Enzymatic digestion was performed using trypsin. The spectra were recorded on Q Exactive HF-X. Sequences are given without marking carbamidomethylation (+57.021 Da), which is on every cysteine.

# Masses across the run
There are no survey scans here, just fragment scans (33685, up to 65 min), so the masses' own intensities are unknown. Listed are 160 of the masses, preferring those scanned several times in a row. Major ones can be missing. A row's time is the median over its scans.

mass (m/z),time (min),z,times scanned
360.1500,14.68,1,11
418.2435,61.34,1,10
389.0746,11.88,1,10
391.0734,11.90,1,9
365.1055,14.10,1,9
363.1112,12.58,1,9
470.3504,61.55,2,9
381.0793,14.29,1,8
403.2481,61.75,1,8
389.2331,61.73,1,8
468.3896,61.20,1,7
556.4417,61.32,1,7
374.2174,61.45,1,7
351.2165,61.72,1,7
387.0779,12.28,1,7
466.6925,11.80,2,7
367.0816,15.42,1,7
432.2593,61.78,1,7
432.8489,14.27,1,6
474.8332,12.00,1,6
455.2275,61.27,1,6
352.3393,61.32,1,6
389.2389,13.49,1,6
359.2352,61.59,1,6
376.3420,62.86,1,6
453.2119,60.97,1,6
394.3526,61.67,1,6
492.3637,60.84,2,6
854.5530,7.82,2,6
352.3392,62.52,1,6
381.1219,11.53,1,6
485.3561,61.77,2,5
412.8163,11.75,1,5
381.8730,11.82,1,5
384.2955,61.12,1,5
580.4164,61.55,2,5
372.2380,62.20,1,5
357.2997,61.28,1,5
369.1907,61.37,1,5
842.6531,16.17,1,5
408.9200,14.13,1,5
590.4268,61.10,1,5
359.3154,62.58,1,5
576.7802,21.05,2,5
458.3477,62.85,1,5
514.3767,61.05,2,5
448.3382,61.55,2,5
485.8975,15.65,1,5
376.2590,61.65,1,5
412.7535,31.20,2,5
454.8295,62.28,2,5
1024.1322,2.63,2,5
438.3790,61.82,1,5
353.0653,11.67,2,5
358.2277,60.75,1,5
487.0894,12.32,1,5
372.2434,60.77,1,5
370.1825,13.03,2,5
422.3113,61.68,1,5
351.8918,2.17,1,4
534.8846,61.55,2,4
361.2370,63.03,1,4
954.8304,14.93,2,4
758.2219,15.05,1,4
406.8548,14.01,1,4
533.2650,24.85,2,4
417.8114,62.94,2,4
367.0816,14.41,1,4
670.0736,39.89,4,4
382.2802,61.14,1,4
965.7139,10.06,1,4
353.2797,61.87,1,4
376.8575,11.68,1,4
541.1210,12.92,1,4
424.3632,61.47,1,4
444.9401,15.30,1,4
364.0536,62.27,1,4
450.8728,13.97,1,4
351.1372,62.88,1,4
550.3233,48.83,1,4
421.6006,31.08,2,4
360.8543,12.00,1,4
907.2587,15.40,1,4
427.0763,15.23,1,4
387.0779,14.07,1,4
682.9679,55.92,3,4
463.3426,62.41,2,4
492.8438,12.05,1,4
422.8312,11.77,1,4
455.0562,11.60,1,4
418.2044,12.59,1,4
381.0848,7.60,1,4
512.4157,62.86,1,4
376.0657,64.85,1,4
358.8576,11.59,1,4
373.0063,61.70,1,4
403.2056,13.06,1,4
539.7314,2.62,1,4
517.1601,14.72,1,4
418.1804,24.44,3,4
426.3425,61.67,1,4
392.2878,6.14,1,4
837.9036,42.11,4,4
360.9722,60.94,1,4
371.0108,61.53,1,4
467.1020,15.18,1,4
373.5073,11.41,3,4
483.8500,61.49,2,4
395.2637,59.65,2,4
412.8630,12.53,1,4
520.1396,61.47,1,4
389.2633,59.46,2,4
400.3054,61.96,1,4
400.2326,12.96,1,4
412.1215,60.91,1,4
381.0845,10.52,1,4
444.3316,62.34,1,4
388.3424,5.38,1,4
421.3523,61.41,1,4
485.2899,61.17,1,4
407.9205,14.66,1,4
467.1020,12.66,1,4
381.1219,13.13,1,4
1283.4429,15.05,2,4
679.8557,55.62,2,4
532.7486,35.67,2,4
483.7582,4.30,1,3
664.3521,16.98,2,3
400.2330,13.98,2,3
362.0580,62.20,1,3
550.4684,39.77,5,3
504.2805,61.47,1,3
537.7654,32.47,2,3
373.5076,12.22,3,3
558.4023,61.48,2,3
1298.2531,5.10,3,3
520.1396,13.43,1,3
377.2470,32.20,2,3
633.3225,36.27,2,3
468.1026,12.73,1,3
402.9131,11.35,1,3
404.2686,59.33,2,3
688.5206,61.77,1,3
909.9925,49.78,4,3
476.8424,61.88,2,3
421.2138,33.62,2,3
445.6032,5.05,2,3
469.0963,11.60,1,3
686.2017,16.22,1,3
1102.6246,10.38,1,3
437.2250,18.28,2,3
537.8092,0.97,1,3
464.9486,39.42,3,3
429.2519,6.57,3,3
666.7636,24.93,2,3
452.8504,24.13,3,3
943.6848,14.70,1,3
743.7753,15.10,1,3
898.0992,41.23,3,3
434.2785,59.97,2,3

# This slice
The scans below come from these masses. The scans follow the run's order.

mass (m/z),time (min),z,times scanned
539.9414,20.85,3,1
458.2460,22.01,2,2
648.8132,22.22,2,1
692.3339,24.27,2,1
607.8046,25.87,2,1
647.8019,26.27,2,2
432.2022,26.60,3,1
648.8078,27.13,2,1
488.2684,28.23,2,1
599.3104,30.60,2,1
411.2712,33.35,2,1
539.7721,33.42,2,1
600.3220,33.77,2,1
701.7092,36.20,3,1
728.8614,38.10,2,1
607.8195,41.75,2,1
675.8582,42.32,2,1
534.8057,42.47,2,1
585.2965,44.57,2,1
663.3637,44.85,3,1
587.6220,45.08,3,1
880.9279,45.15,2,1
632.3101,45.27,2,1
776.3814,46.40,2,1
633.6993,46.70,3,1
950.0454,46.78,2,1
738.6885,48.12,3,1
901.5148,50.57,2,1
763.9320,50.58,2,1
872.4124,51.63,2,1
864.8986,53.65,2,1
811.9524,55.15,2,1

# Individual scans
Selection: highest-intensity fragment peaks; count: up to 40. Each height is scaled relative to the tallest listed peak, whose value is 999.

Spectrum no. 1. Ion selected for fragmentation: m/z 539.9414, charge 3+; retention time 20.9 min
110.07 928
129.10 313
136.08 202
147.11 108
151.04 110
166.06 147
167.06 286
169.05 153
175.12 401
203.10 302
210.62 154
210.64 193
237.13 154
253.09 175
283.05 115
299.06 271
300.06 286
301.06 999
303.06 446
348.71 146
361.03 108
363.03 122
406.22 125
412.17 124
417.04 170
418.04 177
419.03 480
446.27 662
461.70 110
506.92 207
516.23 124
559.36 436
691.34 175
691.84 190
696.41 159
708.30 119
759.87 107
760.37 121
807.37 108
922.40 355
Peak annotations: 175.12 [y1+] | 446.27 [y4+] | 559.36 [y5+] | 696.41 [y6+] | 348.71 [y6++] | 406.22 [y7++] | 691.34 [y12++] | 759.87 [y13++] | 506.92 [y13+++] | 237.13 [b2+] | 807.37 [b7+] | 922.40 [b8+] | 461.70 [b8++] | 110.07 [immonium H] | 691.84 [y12++ 13C] | 760.37 [y13++ 13C]
Proposed sequence: VHDRPSDDHISALR 0.99

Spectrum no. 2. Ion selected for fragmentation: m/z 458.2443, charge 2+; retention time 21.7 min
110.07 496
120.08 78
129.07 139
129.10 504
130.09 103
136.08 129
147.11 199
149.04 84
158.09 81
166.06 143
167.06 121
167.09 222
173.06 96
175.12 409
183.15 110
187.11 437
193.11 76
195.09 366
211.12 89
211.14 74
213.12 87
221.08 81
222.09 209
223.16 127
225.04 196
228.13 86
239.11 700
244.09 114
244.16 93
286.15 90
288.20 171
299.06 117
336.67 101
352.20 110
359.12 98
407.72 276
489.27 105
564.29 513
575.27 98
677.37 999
Peak annotations: 175.12 [y1+] | 564.29 [y4+] | 677.37 [y5+] | 407.72 [y6++] | 239.11 [b2+] | 352.20 [b3+] | 158.09 [y1-NH3+] | 286.15 [y2-NH3+] | 211.12 [a2+] | 228.13 [int(IN)] | 110.07 [immonium H] | 120.08 [immonium F]
Proposed sequence: THINFQR 0.98

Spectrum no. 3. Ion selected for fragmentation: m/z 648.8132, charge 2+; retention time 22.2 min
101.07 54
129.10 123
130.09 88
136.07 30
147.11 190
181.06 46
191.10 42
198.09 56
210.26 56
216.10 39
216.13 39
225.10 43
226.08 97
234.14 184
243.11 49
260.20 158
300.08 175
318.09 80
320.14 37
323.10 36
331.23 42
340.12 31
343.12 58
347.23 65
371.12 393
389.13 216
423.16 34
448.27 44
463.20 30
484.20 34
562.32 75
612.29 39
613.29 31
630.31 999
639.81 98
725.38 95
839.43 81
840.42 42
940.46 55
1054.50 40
Peak annotations: 147.11 [y1+] | 234.14 [y2+] | 347.23 [y3+] | 448.27 [y4+] | 562.32 [y5+] | 725.38 [y6+] | 839.43 [y7+] | 243.11 [b2+] | 129.10 [y1-H2O+] | 130.09 [y1-NH3+] | 216.13 [y2-H2O+] | 225.10 [b2-H2O+] | 226.08 [b2-NH3+] | 340.12 [b3-NH3+] | 101.07 [a1+] | 639.81 [precursor-H2O++] | 136.07 [immonium Y]
Proposed sequence: QNNTNYNTLSK 0.99

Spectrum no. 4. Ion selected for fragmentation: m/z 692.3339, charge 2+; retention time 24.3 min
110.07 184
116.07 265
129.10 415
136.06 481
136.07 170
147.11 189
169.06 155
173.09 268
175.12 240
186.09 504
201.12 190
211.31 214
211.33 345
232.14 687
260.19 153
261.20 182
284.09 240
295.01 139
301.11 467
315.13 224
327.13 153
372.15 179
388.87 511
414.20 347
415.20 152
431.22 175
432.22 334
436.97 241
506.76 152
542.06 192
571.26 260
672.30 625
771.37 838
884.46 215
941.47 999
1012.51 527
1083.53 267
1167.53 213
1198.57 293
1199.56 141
Peak annotations: 175.12 [y1+] | 232.14 [y2+] | 571.26 [y5+] | 672.30 [y6+] | 771.37 [y7+] | 884.46 [y8+] | 941.47 [y9+] | 1012.51 [y10+] | 506.76 [y10++] | 1198.57 [y12+] | 186.09 [b2+] | 301.11 [b3+] | 372.15 [b4+] | 169.06 [b2-NH3+] | 284.09 [b3-NH3+] | 201.12 [int(VT)] | 315.13 [int(QDA)] | 110.07 [immonium H]
Proposed sequence: GQDAAGIVTSHDGR 0.99

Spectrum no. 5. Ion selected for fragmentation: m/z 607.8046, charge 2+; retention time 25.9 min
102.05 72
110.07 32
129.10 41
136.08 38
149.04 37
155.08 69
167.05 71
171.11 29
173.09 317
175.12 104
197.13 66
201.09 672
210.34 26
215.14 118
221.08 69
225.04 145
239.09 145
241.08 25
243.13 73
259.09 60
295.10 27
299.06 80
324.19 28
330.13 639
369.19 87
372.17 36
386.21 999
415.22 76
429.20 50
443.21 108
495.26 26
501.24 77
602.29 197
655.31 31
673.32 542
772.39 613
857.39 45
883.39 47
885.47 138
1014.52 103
Peak annotations: 175.12 [y1+] | 386.21 [y3+] | 501.24 [y4+] | 602.29 [y5+] | 673.32 [y6+] | 772.39 [y7+] | 885.47 [y8+] | 1014.52 [y9+] | 201.09 [b2+] | 330.13 [b3+] | 443.21 [b4+] | 369.19 [y3-NH3+] | 655.31 [y6-H2O+] | 173.09 [a2+] | 415.22 [a4+] | 171.11 [int(VA)] | 215.14 [int(EI-CO)] | 241.08 [int(EE-H2O)] | 243.13 [int(EI)] | 259.09 [int(EE)] | 372.17 [int(EEI)] | 102.05 [immonium E]
Proposed sequence: AEEIVATDPNR 0.99

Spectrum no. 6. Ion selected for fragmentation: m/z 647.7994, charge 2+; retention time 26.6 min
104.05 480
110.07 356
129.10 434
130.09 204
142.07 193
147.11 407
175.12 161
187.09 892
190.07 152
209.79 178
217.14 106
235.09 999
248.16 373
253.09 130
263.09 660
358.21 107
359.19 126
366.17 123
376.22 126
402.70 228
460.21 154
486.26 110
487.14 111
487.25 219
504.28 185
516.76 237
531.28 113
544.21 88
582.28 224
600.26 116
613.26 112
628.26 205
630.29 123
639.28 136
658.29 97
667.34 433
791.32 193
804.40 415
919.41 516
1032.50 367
Peak annotations: 147.11 [y1+] | 248.16 [y2+] | 376.22 [y3+] | 504.28 [y4+] | 667.34 [y5+] | 804.40 [y6+] | 402.70 [y6++] | 919.41 [y7+] | 460.21 [y7++] | 1032.50 [y8+] | 516.76 [y8++] | 582.28 [y9++] | 263.09 [b2+] | 628.26 [b5+] | 791.32 [b6+] | 129.10 [y1-H2O+] | 130.09 [y1-NH3+] | 358.21 [y3-H2O+] | 359.19 [y3-NH3+] | 486.26 [y4-H2O+] | 487.25 [y4-NH3+] | 235.09 [a2+] | 600.26 [a5+] | 639.28 [precursor-NH3++] | 253.09 [int(DH)] | 366.17 [int(LDH)] | 544.21 [int(DHYQ)] | 104.05 [immonium M] | 110.07 [immonium H]
Proposed sequence: MMLDHYQQTK 0.99

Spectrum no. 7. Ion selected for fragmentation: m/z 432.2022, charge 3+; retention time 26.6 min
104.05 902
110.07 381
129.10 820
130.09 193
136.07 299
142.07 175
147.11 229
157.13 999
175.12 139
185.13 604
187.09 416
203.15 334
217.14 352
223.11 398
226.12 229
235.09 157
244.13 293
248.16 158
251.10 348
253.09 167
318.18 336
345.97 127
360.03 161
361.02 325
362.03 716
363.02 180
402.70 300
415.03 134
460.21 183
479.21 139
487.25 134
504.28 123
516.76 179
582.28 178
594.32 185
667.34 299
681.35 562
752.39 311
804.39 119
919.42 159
The same neutral mass as scan 6, in a different charge state and at about the same time. Shared peaks include that scan's y4+, y5+, y6+, y6++, y7+, y7++, y8++ and y9++.
Peak annotations: 147.11 [y1+] | 248.16 [y2+] | 504.28 [y4+] | 667.34 [y5+] | 804.39 [y6+] | 402.70 [y6++] | 919.42 [y7+] | 460.21 [y7++] | 516.76 [y8++] | 582.28 [y9++] | 129.10 [y1-H2O+] | 130.09 [y1-NH3+] | 487.25 [y4-NH3+] | 244.13 [y4-NH3++] | 235.09 [a2+] | 104.05 [immonium M] | 110.07 [immonium H] | 136.07 [immonium Y]
Proposed sequence: MMLDHYQQTK 0.99

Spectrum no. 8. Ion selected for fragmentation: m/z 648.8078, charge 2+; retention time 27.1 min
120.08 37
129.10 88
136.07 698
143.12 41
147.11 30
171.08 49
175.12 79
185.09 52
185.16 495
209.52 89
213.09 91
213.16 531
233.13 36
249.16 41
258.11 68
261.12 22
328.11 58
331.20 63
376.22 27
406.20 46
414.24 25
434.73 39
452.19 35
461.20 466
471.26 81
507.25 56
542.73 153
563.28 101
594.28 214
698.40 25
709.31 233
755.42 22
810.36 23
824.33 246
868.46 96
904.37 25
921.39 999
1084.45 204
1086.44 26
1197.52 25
Peak annotations: 175.12 [y1+] | 406.20 [y4+] | 507.25 [y5+] | 594.28 [y6+] | 709.31 [y7+] | 824.33 [y8+] | 921.39 [y9+] | 461.20 [y9++] | 1084.45 [y10+] | 542.73 [y10++] | 1197.52 [y11+] | 213.16 [b2+] | 376.22 [b3+] | 904.37 [y9-NH3+] | 452.19 [y9-H2O++] | 185.16 [a2+] | 185.09 [int(PD-CO)] | 213.09 [int(PD)] | 233.13 [int(YP-CO)] | 261.12 [int(YP)] | 328.11 [int(PDD)] | 136.07 [immonium Y]
Proposed sequence: VLYPDDSTSSGR 0.99

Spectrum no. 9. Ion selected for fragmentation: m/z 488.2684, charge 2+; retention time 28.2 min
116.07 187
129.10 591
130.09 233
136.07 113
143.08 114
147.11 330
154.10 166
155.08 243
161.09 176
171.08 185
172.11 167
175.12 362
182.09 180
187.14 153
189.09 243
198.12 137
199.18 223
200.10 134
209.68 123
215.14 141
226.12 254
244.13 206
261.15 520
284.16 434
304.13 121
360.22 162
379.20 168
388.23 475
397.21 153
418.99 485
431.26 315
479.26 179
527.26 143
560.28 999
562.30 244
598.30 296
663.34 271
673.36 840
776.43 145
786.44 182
Peak annotations: 147.11 [y1+] | 261.15 [y2+] | 360.22 [y3+] | 431.26 [y4+] | 562.30 [y5+] | 663.34 [y6+] | 776.43 [y7+] | 200.10 [b2+] | 129.10 [y1-H2O+] | 130.09 [y1-NH3+] | 244.13 [y2-NH3+] | 182.09 [b2-H2O+] | 397.21 [b4-NH3+] | 527.26 [b5-H2O+] | 598.30 [b6-H2O+] | 172.11 [a2+] | 479.26 [precursor-H2O++] | 304.13 [int(TMA)]
Proposed sequence: QALTMAVNK 0.99

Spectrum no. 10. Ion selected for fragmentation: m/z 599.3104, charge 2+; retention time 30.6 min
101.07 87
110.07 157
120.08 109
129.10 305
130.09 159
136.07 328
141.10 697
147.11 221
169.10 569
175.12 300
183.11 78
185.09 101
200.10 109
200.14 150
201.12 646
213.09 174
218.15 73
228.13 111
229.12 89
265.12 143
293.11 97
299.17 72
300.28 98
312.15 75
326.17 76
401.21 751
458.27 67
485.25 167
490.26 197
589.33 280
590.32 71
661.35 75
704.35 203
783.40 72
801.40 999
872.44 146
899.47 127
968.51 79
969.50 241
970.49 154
Peak annotations: 147.11 [y1+] | 218.15 [y2+] | 490.26 [y5+] | 589.33 [y6+] | 704.35 [y7+] | 801.40 [y8+] | 401.21 [y8++] | 872.44 [y9+] | 969.50 [y10+] | 485.25 [y10++] | 229.12 [b2+] | 326.17 [b3+] | 129.10 [y1-H2O+] | 130.09 [y1-NH3+] | 200.14 [y2-H2O+] | 783.40 [y8-H2O+] | 201.12 [a2+] | 141.10 [int(PA-CO)] | 169.10 [int(PA)] | 185.09 [int(PD-CO)] | 213.09 [int(PD)] | 312.15 [int(PDV)]
Proposed sequence: DIPAPDVGTNAK 0.99

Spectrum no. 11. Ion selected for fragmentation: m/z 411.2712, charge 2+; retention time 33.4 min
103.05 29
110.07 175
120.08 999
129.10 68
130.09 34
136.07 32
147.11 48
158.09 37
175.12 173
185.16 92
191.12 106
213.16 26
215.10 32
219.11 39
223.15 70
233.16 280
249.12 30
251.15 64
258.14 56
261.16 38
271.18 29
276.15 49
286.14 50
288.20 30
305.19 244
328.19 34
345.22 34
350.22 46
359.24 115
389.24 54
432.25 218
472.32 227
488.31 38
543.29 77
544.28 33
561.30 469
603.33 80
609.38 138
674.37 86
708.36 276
Peak annotations: 175.12 [y1+] | 288.20 [y2+] | 359.24 [y3+] | 472.32 [y4+] | 609.38 [y5+] | 305.19 [y5++] | 213.16 [b2+] | 350.22 [b3+] | 158.09 [y1-NH3+] | 271.18 [y2-NH3+] | 185.16 [a2+] | 110.07 [immonium H]
Proposed sequence: VLHIALR 0.98

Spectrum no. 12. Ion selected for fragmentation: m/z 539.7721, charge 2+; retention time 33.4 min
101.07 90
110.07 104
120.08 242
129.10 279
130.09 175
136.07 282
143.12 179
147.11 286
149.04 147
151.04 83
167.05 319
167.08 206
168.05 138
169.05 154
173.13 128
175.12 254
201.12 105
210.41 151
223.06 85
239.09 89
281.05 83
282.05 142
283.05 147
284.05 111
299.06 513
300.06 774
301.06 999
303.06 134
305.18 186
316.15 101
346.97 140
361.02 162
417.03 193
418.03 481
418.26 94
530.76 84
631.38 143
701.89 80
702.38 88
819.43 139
Peak annotations: 147.11 [y1+] | 305.18 [y3+] | 418.26 [y4+] | 631.38 [y6+] | 819.43 [y8+] | 129.10 [y1-H2O+] | 130.09 [y1-NH3+] | 201.12 [y2-NH3+] | 101.07 [a1+] | 530.76 [precursor-H2O++]
Proposed sequence: QMGMNVISAK 0.99

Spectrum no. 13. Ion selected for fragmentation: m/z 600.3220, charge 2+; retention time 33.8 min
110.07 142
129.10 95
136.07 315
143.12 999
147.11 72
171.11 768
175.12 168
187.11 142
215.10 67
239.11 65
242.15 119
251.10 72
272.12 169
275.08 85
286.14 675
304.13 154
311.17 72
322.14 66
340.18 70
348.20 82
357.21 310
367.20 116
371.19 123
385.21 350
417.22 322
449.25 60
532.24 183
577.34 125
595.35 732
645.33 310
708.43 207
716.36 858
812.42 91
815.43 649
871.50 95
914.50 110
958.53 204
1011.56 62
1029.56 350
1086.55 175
Peak annotations: 175.12 [y1+] | 417.22 [y3+] | 532.24 [y4+] | 645.33 [y5+] | 716.36 [y6+] | 815.43 [y7+] | 914.50 [y8+] | 1086.55 [y10+] | 171.11 [b2+] | 286.14 [b3+] | 143.12 [a2+] | 187.11 [int(DV-CO)] | 215.10 [int(DV)] | 272.12 [int(GDV)] | 371.19 [int(GDVV)]
Proposed sequence: IGDVVALDNQR 0.99

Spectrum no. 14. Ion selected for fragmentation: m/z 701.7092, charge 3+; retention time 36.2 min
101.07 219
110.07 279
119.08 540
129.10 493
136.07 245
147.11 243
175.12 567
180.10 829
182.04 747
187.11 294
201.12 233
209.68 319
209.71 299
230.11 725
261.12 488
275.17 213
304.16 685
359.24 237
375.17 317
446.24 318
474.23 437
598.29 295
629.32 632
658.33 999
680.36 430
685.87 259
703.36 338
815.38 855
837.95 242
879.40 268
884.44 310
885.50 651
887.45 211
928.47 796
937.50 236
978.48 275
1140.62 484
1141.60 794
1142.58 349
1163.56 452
Peak annotations: 147.11 [y1+] | 275.17 [y2+] | 598.29 [y5+] | 937.50 [y17++] | 230.11 [b2+] | 129.10 [y1-H2O+] | 1163.56 [b11-NH3+] | 101.07 [immonium Q] | 110.07 [immonium H]
Proposed sequence: TQTVTAIEQAHLLVHADQK 0.55; else anything else 0.45
Another precursor seems to contribute: IM(ox)NVIGEPIDER (2+), giving 175.12 [y1+] | 261.12 [b2+] | 304.16 [y2+] | 375.17 [b3+] | 474.23 [b4+] | 629.32 [y5+] | 815.38 [y7+] | 928.47 [y8+]

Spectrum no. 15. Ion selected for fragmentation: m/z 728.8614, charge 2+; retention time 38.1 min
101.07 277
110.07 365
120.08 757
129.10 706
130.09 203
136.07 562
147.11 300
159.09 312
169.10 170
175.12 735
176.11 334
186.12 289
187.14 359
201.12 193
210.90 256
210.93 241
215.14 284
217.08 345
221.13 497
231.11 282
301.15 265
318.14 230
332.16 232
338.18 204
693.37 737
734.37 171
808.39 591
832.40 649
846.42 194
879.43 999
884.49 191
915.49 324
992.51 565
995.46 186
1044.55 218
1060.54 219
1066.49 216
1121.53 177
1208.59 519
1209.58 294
Peak annotations: 175.12 [y1+] | 338.18 [y2+] | 693.37 [y6+] | 808.39 [y7+] | 879.43 [y8+] | 992.51 [y9+] | 1208.59 [y11+] | 231.11 [b2-H2O+] | 318.14 [b3-H2O+] | 221.13 [a2+] | 217.08 [int(SE)] | 120.08 [immonium F] | 136.07 [immonium Y]
Proposed sequence: FTSELADGNAIYR 0.90

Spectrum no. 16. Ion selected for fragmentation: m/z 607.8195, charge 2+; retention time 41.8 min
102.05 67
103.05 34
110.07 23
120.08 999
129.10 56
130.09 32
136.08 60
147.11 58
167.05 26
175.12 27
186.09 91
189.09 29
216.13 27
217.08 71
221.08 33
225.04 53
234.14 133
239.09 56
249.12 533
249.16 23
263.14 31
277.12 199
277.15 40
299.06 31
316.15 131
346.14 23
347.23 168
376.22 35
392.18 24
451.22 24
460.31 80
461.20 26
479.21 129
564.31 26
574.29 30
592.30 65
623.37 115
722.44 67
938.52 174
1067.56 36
Peak annotations: no assignments
Proposed sequence: no confident match

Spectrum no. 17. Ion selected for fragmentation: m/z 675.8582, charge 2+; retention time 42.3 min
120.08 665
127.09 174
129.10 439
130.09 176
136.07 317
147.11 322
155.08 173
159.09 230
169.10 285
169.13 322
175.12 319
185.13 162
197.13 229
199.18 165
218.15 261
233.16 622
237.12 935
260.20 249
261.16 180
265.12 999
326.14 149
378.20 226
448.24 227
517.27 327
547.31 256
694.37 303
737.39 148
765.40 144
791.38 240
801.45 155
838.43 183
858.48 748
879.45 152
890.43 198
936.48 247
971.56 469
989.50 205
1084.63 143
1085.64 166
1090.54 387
Peak annotations: 147.11 [y1+] | 218.15 [y2+] | 448.24 [y4+] | 547.31 [y5+] | 694.37 [y6+] | 765.40 [y7+] | 879.45 [y8+] | 936.48 [y9+] | 517.27 [y10++] | 1090.54 [y11+] | 261.16 [b2+] | 129.10 [y1-H2O+] | 130.09 [y1-NH3+] | 233.16 [a2+] | 326.14 [int(GPGN)] | 120.08 [immonium F]
Proposed sequence: IFGPGNAFVTEAK 0.99
Another precursor seems to contribute: TYLLGSNAAAIVR (2+), giving 175.12 [y1+] | 265.12 [b2+] | 378.20 [b3+] | 801.45 [y8+] | 858.48 [y9+] | 971.56 [y10+]

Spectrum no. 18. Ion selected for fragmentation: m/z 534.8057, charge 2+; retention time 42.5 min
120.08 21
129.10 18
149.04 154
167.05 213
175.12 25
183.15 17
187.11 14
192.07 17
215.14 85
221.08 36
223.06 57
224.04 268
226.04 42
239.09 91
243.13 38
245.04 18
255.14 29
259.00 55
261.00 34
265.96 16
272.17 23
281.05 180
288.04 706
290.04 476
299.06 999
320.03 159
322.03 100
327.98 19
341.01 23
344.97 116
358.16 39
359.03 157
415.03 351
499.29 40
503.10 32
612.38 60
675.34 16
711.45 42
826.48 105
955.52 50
Peak annotations: 175.12 [y1+] | 272.17 [y2+] | 499.29 [y4+] | 612.38 [y5+] | 711.45 [y6+] | 826.48 [y7+] | 955.52 [y8+] | 243.13 [b2+] | 358.16 [b3+] | 255.14 [y2-NH3+] | 215.14 [a2+]
Proposed sequence: IEDVLNLPR 0.90

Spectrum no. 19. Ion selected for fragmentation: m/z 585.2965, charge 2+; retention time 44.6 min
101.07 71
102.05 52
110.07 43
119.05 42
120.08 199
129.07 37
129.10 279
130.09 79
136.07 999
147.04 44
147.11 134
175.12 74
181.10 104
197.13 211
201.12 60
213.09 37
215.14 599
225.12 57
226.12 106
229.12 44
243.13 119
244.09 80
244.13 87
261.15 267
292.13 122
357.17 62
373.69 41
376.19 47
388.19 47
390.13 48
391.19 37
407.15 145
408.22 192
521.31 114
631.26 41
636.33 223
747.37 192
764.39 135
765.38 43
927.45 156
Peak annotations: 147.11 [y1+] | 261.15 [y2+] | 408.22 [y3+] | 521.31 [y4+] | 636.33 [y5+] | 764.39 [y6+] | 927.45 [y7+] | 243.13 [b2+] | 129.10 [y1-H2O+] | 130.09 [y1-NH3+] | 244.13 [y2-NH3+] | 391.19 [y3-NH3+] | 747.37 [y6-NH3+] | 373.69 [y6-H2O++] | 225.12 [b2-H2O+] | 388.19 [b3-H2O+] | 631.26 [b5-H2O+] | 102.05 [a1+] | 215.14 [a2+] | 201.12 [int(DL-CO)] | 229.12 [int(DL)] | 244.09 [int(QD)] | 292.13 [int(YQ)] | 357.17 [int(QDL)] | 376.19 [int(DLF)] | 407.15 [int(YQD)] | 101.07 [immonium Q] | 120.08 [immonium F] | 136.07 [immonium Y]
Proposed sequence: ELYQDLFNK 0.85; else EIYQDLFNK 0.15

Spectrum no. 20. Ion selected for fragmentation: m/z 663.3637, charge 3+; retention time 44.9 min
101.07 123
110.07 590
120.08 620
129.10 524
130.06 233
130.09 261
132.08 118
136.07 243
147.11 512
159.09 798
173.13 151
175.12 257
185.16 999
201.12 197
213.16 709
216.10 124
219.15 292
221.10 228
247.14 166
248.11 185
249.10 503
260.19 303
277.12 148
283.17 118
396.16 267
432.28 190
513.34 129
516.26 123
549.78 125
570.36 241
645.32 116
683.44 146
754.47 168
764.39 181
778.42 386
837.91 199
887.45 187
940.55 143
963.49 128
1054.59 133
Peak annotations: 147.11 [y1+] | 260.19 [y2+] | 513.34 [y5+] | 570.36 [y6+] | 683.44 [y7+] | 754.47 [y8+] | 940.55 [y9+] | 1054.59 [y10+] | 129.10 [y1-H2O+] | 130.09 [y1-NH3+] | 248.11 [b2-H2O+] | 249.10 [b2-NH3+] | 396.16 [b3-NH3+] | 516.26 [b9-NH3++] | 101.07 [a1+] | 185.16 [int(VL-CO)] | 213.16 [int(VL)] | 110.07 [immonium H] | 120.08 [immonium F] | 159.09 [immonium W]
Proposed sequence: QHFLGLTHNWAIGPGVLK 0.90

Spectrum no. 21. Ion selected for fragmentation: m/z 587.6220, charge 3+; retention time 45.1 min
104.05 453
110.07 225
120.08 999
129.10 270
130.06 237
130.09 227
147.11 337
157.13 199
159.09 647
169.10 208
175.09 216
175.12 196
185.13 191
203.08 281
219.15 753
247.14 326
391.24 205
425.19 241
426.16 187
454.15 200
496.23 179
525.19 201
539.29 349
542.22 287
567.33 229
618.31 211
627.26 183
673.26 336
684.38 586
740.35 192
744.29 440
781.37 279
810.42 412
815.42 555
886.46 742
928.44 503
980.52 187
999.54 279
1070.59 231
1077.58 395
Peak annotations: 147.11 [y1+] | 391.24 [y3+] | 684.38 [y6+] | 815.42 [y7+] | 886.46 [y8+] | 999.54 [y9+] | 1070.59 [y10+] | 129.10 [y1-H2O+] | 130.09 [y1-NH3+] | 542.22 [b6-H2O+] | 673.26 [b7-H2O+] | 744.29 [b8-H2O+] | 157.13 [int(AL-CO)] | 175.09 [int(AM-CO)] | 185.13 [int(AL)] | 203.08 [int(AM)] | 425.19 [int(MGHV)] | 104.05 [immonium M] | 110.07 [immonium H]
Proposed sequence: QGTDSAMALAMGHVMLK 0.90

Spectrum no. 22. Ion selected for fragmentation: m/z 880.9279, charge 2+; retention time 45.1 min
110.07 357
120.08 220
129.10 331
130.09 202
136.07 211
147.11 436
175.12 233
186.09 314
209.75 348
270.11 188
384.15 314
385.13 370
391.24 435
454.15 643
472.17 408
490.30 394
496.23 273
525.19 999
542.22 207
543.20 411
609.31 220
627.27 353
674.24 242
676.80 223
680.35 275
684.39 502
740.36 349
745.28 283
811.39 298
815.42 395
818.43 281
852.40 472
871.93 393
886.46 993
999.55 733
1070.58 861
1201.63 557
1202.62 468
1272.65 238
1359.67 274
Same neutral mass as scan 21, at another charge and at about the same time. Shared peaks include scan 21's y1+, y3+, y6+, y7+, y8+, y9+ and y10+.
Peak annotations: 147.11 [y1+] | 391.24 [y3+] | 490.30 [y4+] | 684.39 [y6+] | 815.42 [y7+] | 886.46 [y8+] | 999.55 [y9+] | 1070.58 [y10+] | 1201.63 [y11+] | 1272.65 [y12+] | 1359.67 [y13+] | 680.35 [y13++] | 186.09 [b2+] | 129.10 [y1-H2O+] | 130.09 [y1-NH3+] | 270.11 [b3-NH3+] | 384.15 [b4-H2O+] | 385.13 [b4-NH3+] | 472.17 [b5-NH3+] | 542.22 [b6-H2O+] | 543.20 [b6-NH3+] | 674.24 [b7-NH3+] | 745.28 [b8-NH3+] | 627.27 [b13-H2O++] | 676.80 [b14-H2O++] | 871.93 [precursor-H2O++] | 110.07 [immonium H]
Proposed sequence: QGTDSAMALAMGHVMLK 0.99

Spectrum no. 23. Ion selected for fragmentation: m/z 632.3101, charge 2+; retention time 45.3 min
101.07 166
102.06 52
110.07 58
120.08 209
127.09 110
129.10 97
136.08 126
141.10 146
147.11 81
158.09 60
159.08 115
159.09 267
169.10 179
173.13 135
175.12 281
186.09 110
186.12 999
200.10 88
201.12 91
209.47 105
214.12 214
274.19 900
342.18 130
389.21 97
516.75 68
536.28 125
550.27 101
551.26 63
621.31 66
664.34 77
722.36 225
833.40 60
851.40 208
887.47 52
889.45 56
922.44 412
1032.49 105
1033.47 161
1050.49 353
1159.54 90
Peak annotations: 175.12 [y1+] | 274.19 [y2+] | 389.21 [y3+] | 536.28 [y4+] | 722.36 [y5+] | 851.40 [y6+] | 922.44 [y7+] | 1050.49 [y8+] | 214.12 [b2+] | 342.18 [b3+] | 158.09 [y1-NH3+] | 833.40 [y6-H2O+] | 1032.49 [y8-H2O+] | 1033.47 [y8-NH3+] | 516.75 [y8-H2O++] | 186.12 [a2+] | 200.10 [int(QA)] | 101.07 [immonium Q] | 102.06 [immonium E] | 120.08 [immonium F] | 159.09 [immonium W]
Proposed sequence: NVQAEWFDVR 0.99

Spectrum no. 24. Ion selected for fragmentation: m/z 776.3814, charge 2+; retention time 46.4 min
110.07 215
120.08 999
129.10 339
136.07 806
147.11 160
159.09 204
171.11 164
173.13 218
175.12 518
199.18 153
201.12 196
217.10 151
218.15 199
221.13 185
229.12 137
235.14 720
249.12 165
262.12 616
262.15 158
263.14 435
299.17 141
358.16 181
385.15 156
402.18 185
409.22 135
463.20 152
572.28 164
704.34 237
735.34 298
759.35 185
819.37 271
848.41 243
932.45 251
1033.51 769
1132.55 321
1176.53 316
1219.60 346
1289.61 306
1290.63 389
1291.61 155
Peak annotations: 175.12 [y1+] | 262.15 [y2+] | 409.22 [y3+] | 572.28 [y4+] | 735.34 [y5+] | 848.41 [y6+] | 1033.51 [y8+] | 1132.55 [y9+] | 1219.60 [y10+] | 262.12 [b2+] | 704.34 [b7+] | 1290.63 [b11+] | 402.18 [b4-H2O+] | 299.17 [int(GQI)] | 120.08 [immonium F] | 136.07 [immonium Y]
Proposed sequence: FNASVGQIYYFSR 0.99

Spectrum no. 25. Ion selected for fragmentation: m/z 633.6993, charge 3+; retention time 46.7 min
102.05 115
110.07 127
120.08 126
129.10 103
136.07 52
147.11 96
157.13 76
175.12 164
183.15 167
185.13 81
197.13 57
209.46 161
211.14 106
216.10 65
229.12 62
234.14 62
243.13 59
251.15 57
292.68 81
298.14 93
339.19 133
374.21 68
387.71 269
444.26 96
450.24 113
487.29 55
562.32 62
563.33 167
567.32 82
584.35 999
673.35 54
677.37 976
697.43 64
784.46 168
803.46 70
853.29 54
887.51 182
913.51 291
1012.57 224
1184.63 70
Peak annotations: 175.12 [y1+] | 374.21 [y3+] | 487.29 [y4+] | 584.35 [y5+] | 292.68 [y5++] | 697.43 [y6+] | 784.46 [y7+] | 913.51 [y8+] | 1012.57 [y9+] | 251.15 [b2+] | 450.24 [b4+] | 563.33 [b5+] | 677.37 [b6+] | 339.19 [b6++] | 387.71 [b7++] | 887.51 [b8+] | 444.26 [b8++] | 567.32 [y5-NH3+] | 1184.63 [b11-H2O+] | 157.13 [int(AL-CO)] | 183.15 [int(PL-CO)] | 185.13 [int(AL)] | 211.14 [int(PL)] | 229.12 [int(VE)] | 102.05 [immonium E] | 110.07 [immonium H]
Proposed sequence: HLQALNPLVESIPLAQR 0.99

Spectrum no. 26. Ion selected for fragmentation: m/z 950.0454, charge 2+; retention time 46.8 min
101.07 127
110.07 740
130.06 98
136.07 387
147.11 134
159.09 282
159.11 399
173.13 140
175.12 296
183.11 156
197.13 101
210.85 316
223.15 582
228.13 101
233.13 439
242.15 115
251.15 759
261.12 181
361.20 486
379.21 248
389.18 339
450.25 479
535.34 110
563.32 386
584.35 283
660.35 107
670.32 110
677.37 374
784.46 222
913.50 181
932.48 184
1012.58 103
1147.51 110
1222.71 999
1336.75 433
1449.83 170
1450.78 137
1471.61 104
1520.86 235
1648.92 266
Same neutral mass as scan 25, at another charge and at about the same time. Recurring here: that scan's b4+, b5+, b6+, y1+, y5+, y7+, y8+ and y9+.
Peak annotations: 175.12 [y1+] | 584.35 [y5+] | 784.46 [y7+] | 913.50 [y8+] | 1012.58 [y9+] | 1222.71 [y11+] | 1336.75 [y12+] | 1449.83 [y13+] | 1520.86 [y14+] | 1648.92 [y15+] | 251.15 [b2+] | 379.21 [b3+] | 450.25 [b4+] | 563.32 [b5+] | 677.37 [b6+] | 361.20 [b3-H2O+] | 660.35 [b6-NH3+] | 223.15 [a2+] | 228.13 [int(LN)] | 242.15 [int(LQ)] | 101.07 [immonium Q] | 110.07 [immonium H]
Proposed sequence: HLQALNPLVESIPLAQR 0.99

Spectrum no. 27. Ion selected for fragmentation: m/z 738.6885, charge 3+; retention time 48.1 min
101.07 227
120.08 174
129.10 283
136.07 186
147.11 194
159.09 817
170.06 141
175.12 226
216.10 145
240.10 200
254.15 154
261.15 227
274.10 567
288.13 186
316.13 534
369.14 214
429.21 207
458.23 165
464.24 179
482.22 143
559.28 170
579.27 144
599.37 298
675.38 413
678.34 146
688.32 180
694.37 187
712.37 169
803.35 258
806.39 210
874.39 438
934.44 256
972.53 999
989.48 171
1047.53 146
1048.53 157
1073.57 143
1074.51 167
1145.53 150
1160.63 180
Peak annotations: 175.12 [y1+] | 458.23 [y4+] | 559.28 [y5+] | 688.32 [y6+] | 803.35 [y7+] | 874.39 [y8+] | 1074.51 [y10+] | 1145.53 [y11+] | 240.10 [b2-H2O+] | 369.14 [b3-H2O+] | 482.22 [b4-H2O+] | 101.07 [immonium Q]
Proposed sequence: EQELADAAQLASLADETPEGR 0.90
Another precursor seems to contribute: WELLQQVDTSTR (2+), giving 316.13 [b2+] | 429.21 [b3+] | 464.24 [y4+] | 579.27 [y5+] | 678.34 [y6+] | 806.39 [y7+] | 1047.53 [y9+] | 1160.63 [y10+]

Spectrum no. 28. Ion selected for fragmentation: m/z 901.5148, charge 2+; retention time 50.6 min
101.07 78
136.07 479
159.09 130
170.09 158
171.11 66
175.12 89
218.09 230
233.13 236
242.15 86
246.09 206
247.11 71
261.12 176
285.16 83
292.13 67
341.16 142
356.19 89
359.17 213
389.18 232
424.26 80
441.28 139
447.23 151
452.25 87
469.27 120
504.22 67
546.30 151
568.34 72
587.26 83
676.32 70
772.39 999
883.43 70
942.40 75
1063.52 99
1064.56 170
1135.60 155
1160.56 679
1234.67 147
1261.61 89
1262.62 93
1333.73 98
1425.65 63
Peak annotations: 452.25 [y4+] | 1064.56 [y11+] | 1135.60 [y12+] | 1234.67 [y13+] | 1333.73 [y14+] | 171.11 [b2+] | 242.15 [b3+] | 469.27 [b6+] | 568.34 [b7+] | 441.28 [a6+] | 101.07 [immonium Q]
Proposed sequence: LGAAGVVVAGSGVQAIFGTK 0.90
Another precursor seems to contribute: NMLENPGWYTAYTPYQPEVSQGR (3+), giving 175.12 [y1+] | 246.09 [b2+] | 359.17 [b3+] | 447.23 [y4+] | 546.30 [y5+] | 772.39 [y7+] | 942.40 [b8+] | 1063.52 [y9+] | 1160.56 [y10+] | 1261.61 [y11+]

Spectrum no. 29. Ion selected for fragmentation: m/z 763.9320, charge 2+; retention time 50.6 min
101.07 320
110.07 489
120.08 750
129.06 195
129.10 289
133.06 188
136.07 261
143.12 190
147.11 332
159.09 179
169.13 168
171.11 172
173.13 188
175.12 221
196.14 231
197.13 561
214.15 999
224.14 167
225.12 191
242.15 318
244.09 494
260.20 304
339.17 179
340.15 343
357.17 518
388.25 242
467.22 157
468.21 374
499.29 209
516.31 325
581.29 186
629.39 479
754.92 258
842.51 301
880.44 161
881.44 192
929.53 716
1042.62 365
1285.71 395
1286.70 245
Peak annotations: 147.11 [y1+] | 260.20 [y2+] | 388.25 [y3+] | 516.31 [y4+] | 629.39 [y5+] | 842.51 [y7+] | 929.53 [y8+] | 1042.62 [y9+] | 1285.71 [y11+] | 242.15 [b2+] | 357.17 [b3+] | 129.10 [y1-H2O+] | 499.29 [y4-NH3+] | 224.14 [b2-H2O+] | 225.12 [b2-NH3+] | 339.17 [b3-H2O+] | 340.15 [b3-NH3+] | 467.22 [b4-H2O+] | 468.21 [b4-NH3+] | 581.29 [b5-NH3+] | 880.44 [b8-H2O+] | 881.44 [b8-NH3+] | 101.07 [a1+] | 214.15 [a2+] | 754.92 [precursor-H2O++] | 244.09 [int(DQ)]
Proposed sequence: QIDQLSNVLQQLK 0.99

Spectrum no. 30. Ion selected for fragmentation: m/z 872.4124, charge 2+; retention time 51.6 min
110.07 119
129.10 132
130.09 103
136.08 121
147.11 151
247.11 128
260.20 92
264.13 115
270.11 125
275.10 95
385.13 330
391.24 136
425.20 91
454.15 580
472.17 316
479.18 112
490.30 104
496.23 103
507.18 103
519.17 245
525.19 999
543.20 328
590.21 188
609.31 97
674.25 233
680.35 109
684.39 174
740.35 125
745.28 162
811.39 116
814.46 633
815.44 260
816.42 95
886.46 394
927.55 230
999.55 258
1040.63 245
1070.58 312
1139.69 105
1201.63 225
Relative to scan 22, this peptide measures about 17.03 Da lighter. Recurring here: scan 22's y3+, y4+, y6+, y8+, y9+, y10+, y11+ and y13++.
Peak annotations: 147.11 [y1+] | 260.20 [y2+] | 391.24 [y3+] | 490.30 [y4+] | 684.39 [y6+] | 886.46 [y8+] | 999.55 [y9+] | 1070.58 [y10+] | 1201.63 [y11+] | 680.35 [y13++] | 270.11 [b3+] | 385.13 [b4+] | 472.17 [b5+] | 543.20 [b6+] | 674.25 [b7+] | 745.28 [b8+] | 129.10 [y1-H2O+] | 130.09 [y1-NH3+] | 454.15 [b5-H2O+] | 525.19 [b6-H2O+] | 425.20 [int(MGHV)] | 110.07 [immonium H]
Proposed sequence: (pyro)-QGTDSAMALAMGHVMLK 0.99

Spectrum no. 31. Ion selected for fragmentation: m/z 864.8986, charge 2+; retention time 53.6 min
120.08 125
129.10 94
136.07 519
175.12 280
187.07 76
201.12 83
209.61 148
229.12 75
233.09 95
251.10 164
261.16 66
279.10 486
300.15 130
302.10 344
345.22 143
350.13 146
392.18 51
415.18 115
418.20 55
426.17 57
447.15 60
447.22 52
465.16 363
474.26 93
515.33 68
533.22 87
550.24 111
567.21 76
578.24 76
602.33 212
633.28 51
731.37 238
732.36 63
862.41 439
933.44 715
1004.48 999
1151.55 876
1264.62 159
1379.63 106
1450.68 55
Peak annotations: 175.12 [y1+] | 345.22 [y3+] | 474.26 [y4+] | 602.33 [y5+] | 731.37 [y6+] | 862.41 [y7+] | 933.44 [y8+] | 1004.48 [y9+] | 1151.55 [y10+] | 1264.62 [y11+] | 1450.68 [y13+] | 279.10 [b2+] | 350.13 [b3+] | 465.16 [b4+] | 578.24 [b5+] | 447.15 [b4-H2O+] | 251.10 [a2+] | 550.24 [a5+] | 187.07 [int(DA)] | 201.12 [int(DL-CO)] | 229.12 [int(DL)] | 261.16 [int(LF)] | 300.15 [int(ADL)] | 302.10 [int(DAD)] | 415.18 [int(DADL)] | 447.22 [int(ADLF)] | 120.08 [immonium F] | 136.07 [immonium Y]
Proposed sequence: YDADLFAAMEQEAVR 0.99

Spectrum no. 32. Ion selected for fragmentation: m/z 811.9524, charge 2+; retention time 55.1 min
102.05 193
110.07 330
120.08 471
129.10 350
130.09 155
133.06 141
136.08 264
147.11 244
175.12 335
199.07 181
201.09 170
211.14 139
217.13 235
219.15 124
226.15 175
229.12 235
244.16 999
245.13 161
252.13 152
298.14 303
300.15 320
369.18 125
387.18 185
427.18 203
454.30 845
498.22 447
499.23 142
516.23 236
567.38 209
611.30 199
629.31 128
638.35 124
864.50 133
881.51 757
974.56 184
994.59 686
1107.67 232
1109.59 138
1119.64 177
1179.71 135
Peak annotations: 147.11 [y1+] | 244.16 [y2+] | 454.30 [y4+] | 567.38 [y5+] | 881.51 [y8+] | 994.59 [y9+] | 1107.67 [y10+] | 516.23 [b5+] | 629.31 [b6+] | 129.10 [y1-H2O+] | 130.09 [y1-NH3+] | 226.15 [y2-H2O+] | 199.07 [b2-H2O+] | 298.14 [b3-H2O+] | 427.18 [b4-H2O+] | 498.22 [b5-H2O+] | 611.30 [b6-H2O+] | 102.05 [a1+] | 201.09 [int(EA)] | 211.14 [int(LP)] | 229.12 [int(VE)] | 300.15 [int(VEA)] | 387.18 [int(SVEA)]
Proposed sequence: ESVEAILGQELPLPK 0.99

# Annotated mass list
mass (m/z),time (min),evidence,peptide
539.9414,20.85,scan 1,VHDRPSDDHISALR
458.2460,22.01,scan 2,THINFQR
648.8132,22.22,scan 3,QNNTNYNTLSK
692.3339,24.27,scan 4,GQDAAGIVTSHDGR
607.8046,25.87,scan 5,AEEIVATDPNR
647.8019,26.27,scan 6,MMLDHYQQTK
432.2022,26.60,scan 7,MMLDHYQQTK
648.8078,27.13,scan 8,VLYPDDSTSSGR
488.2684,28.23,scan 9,QALTMAVNK
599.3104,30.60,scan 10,DIPAPDVGTNAK
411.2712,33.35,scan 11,VLHIALR
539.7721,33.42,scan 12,QMGMNVISAK
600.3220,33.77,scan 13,IGDVVALDNQR
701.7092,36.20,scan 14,TQTVTAIEQAHLLVHADQK (uncertain)
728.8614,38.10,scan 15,FTSELADGNAIYR
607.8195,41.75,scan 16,not assigned
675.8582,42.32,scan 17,IFGPGNAFVTEAK
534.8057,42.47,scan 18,IEDVLNLPR
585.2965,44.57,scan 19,ELYQDLFNK
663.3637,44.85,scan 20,QHFLGLTHNWAIGPGVLK
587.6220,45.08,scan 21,QGTDSAMALAMGHVMLK
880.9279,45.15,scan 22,QGTDSAMALAMGHVMLK
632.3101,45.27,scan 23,NVQAEWFDVR
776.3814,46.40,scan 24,FNASVGQIYYFSR
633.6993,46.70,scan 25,HLQALNPLVESIPLAQR
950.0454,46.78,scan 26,HLQALNPLVESIPLAQR
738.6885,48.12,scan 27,EQELADAAQLASLADETPEGR
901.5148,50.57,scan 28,LGAAGVVVAGSGVQAIFGTK
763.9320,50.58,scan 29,QIDQLSNVLQQLK
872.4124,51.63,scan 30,(pyro)-QGTDSAMALAMGHVMLK
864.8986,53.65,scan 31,YDADLFAAMEQEAVR
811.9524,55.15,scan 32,ESVEAILGQELPLPK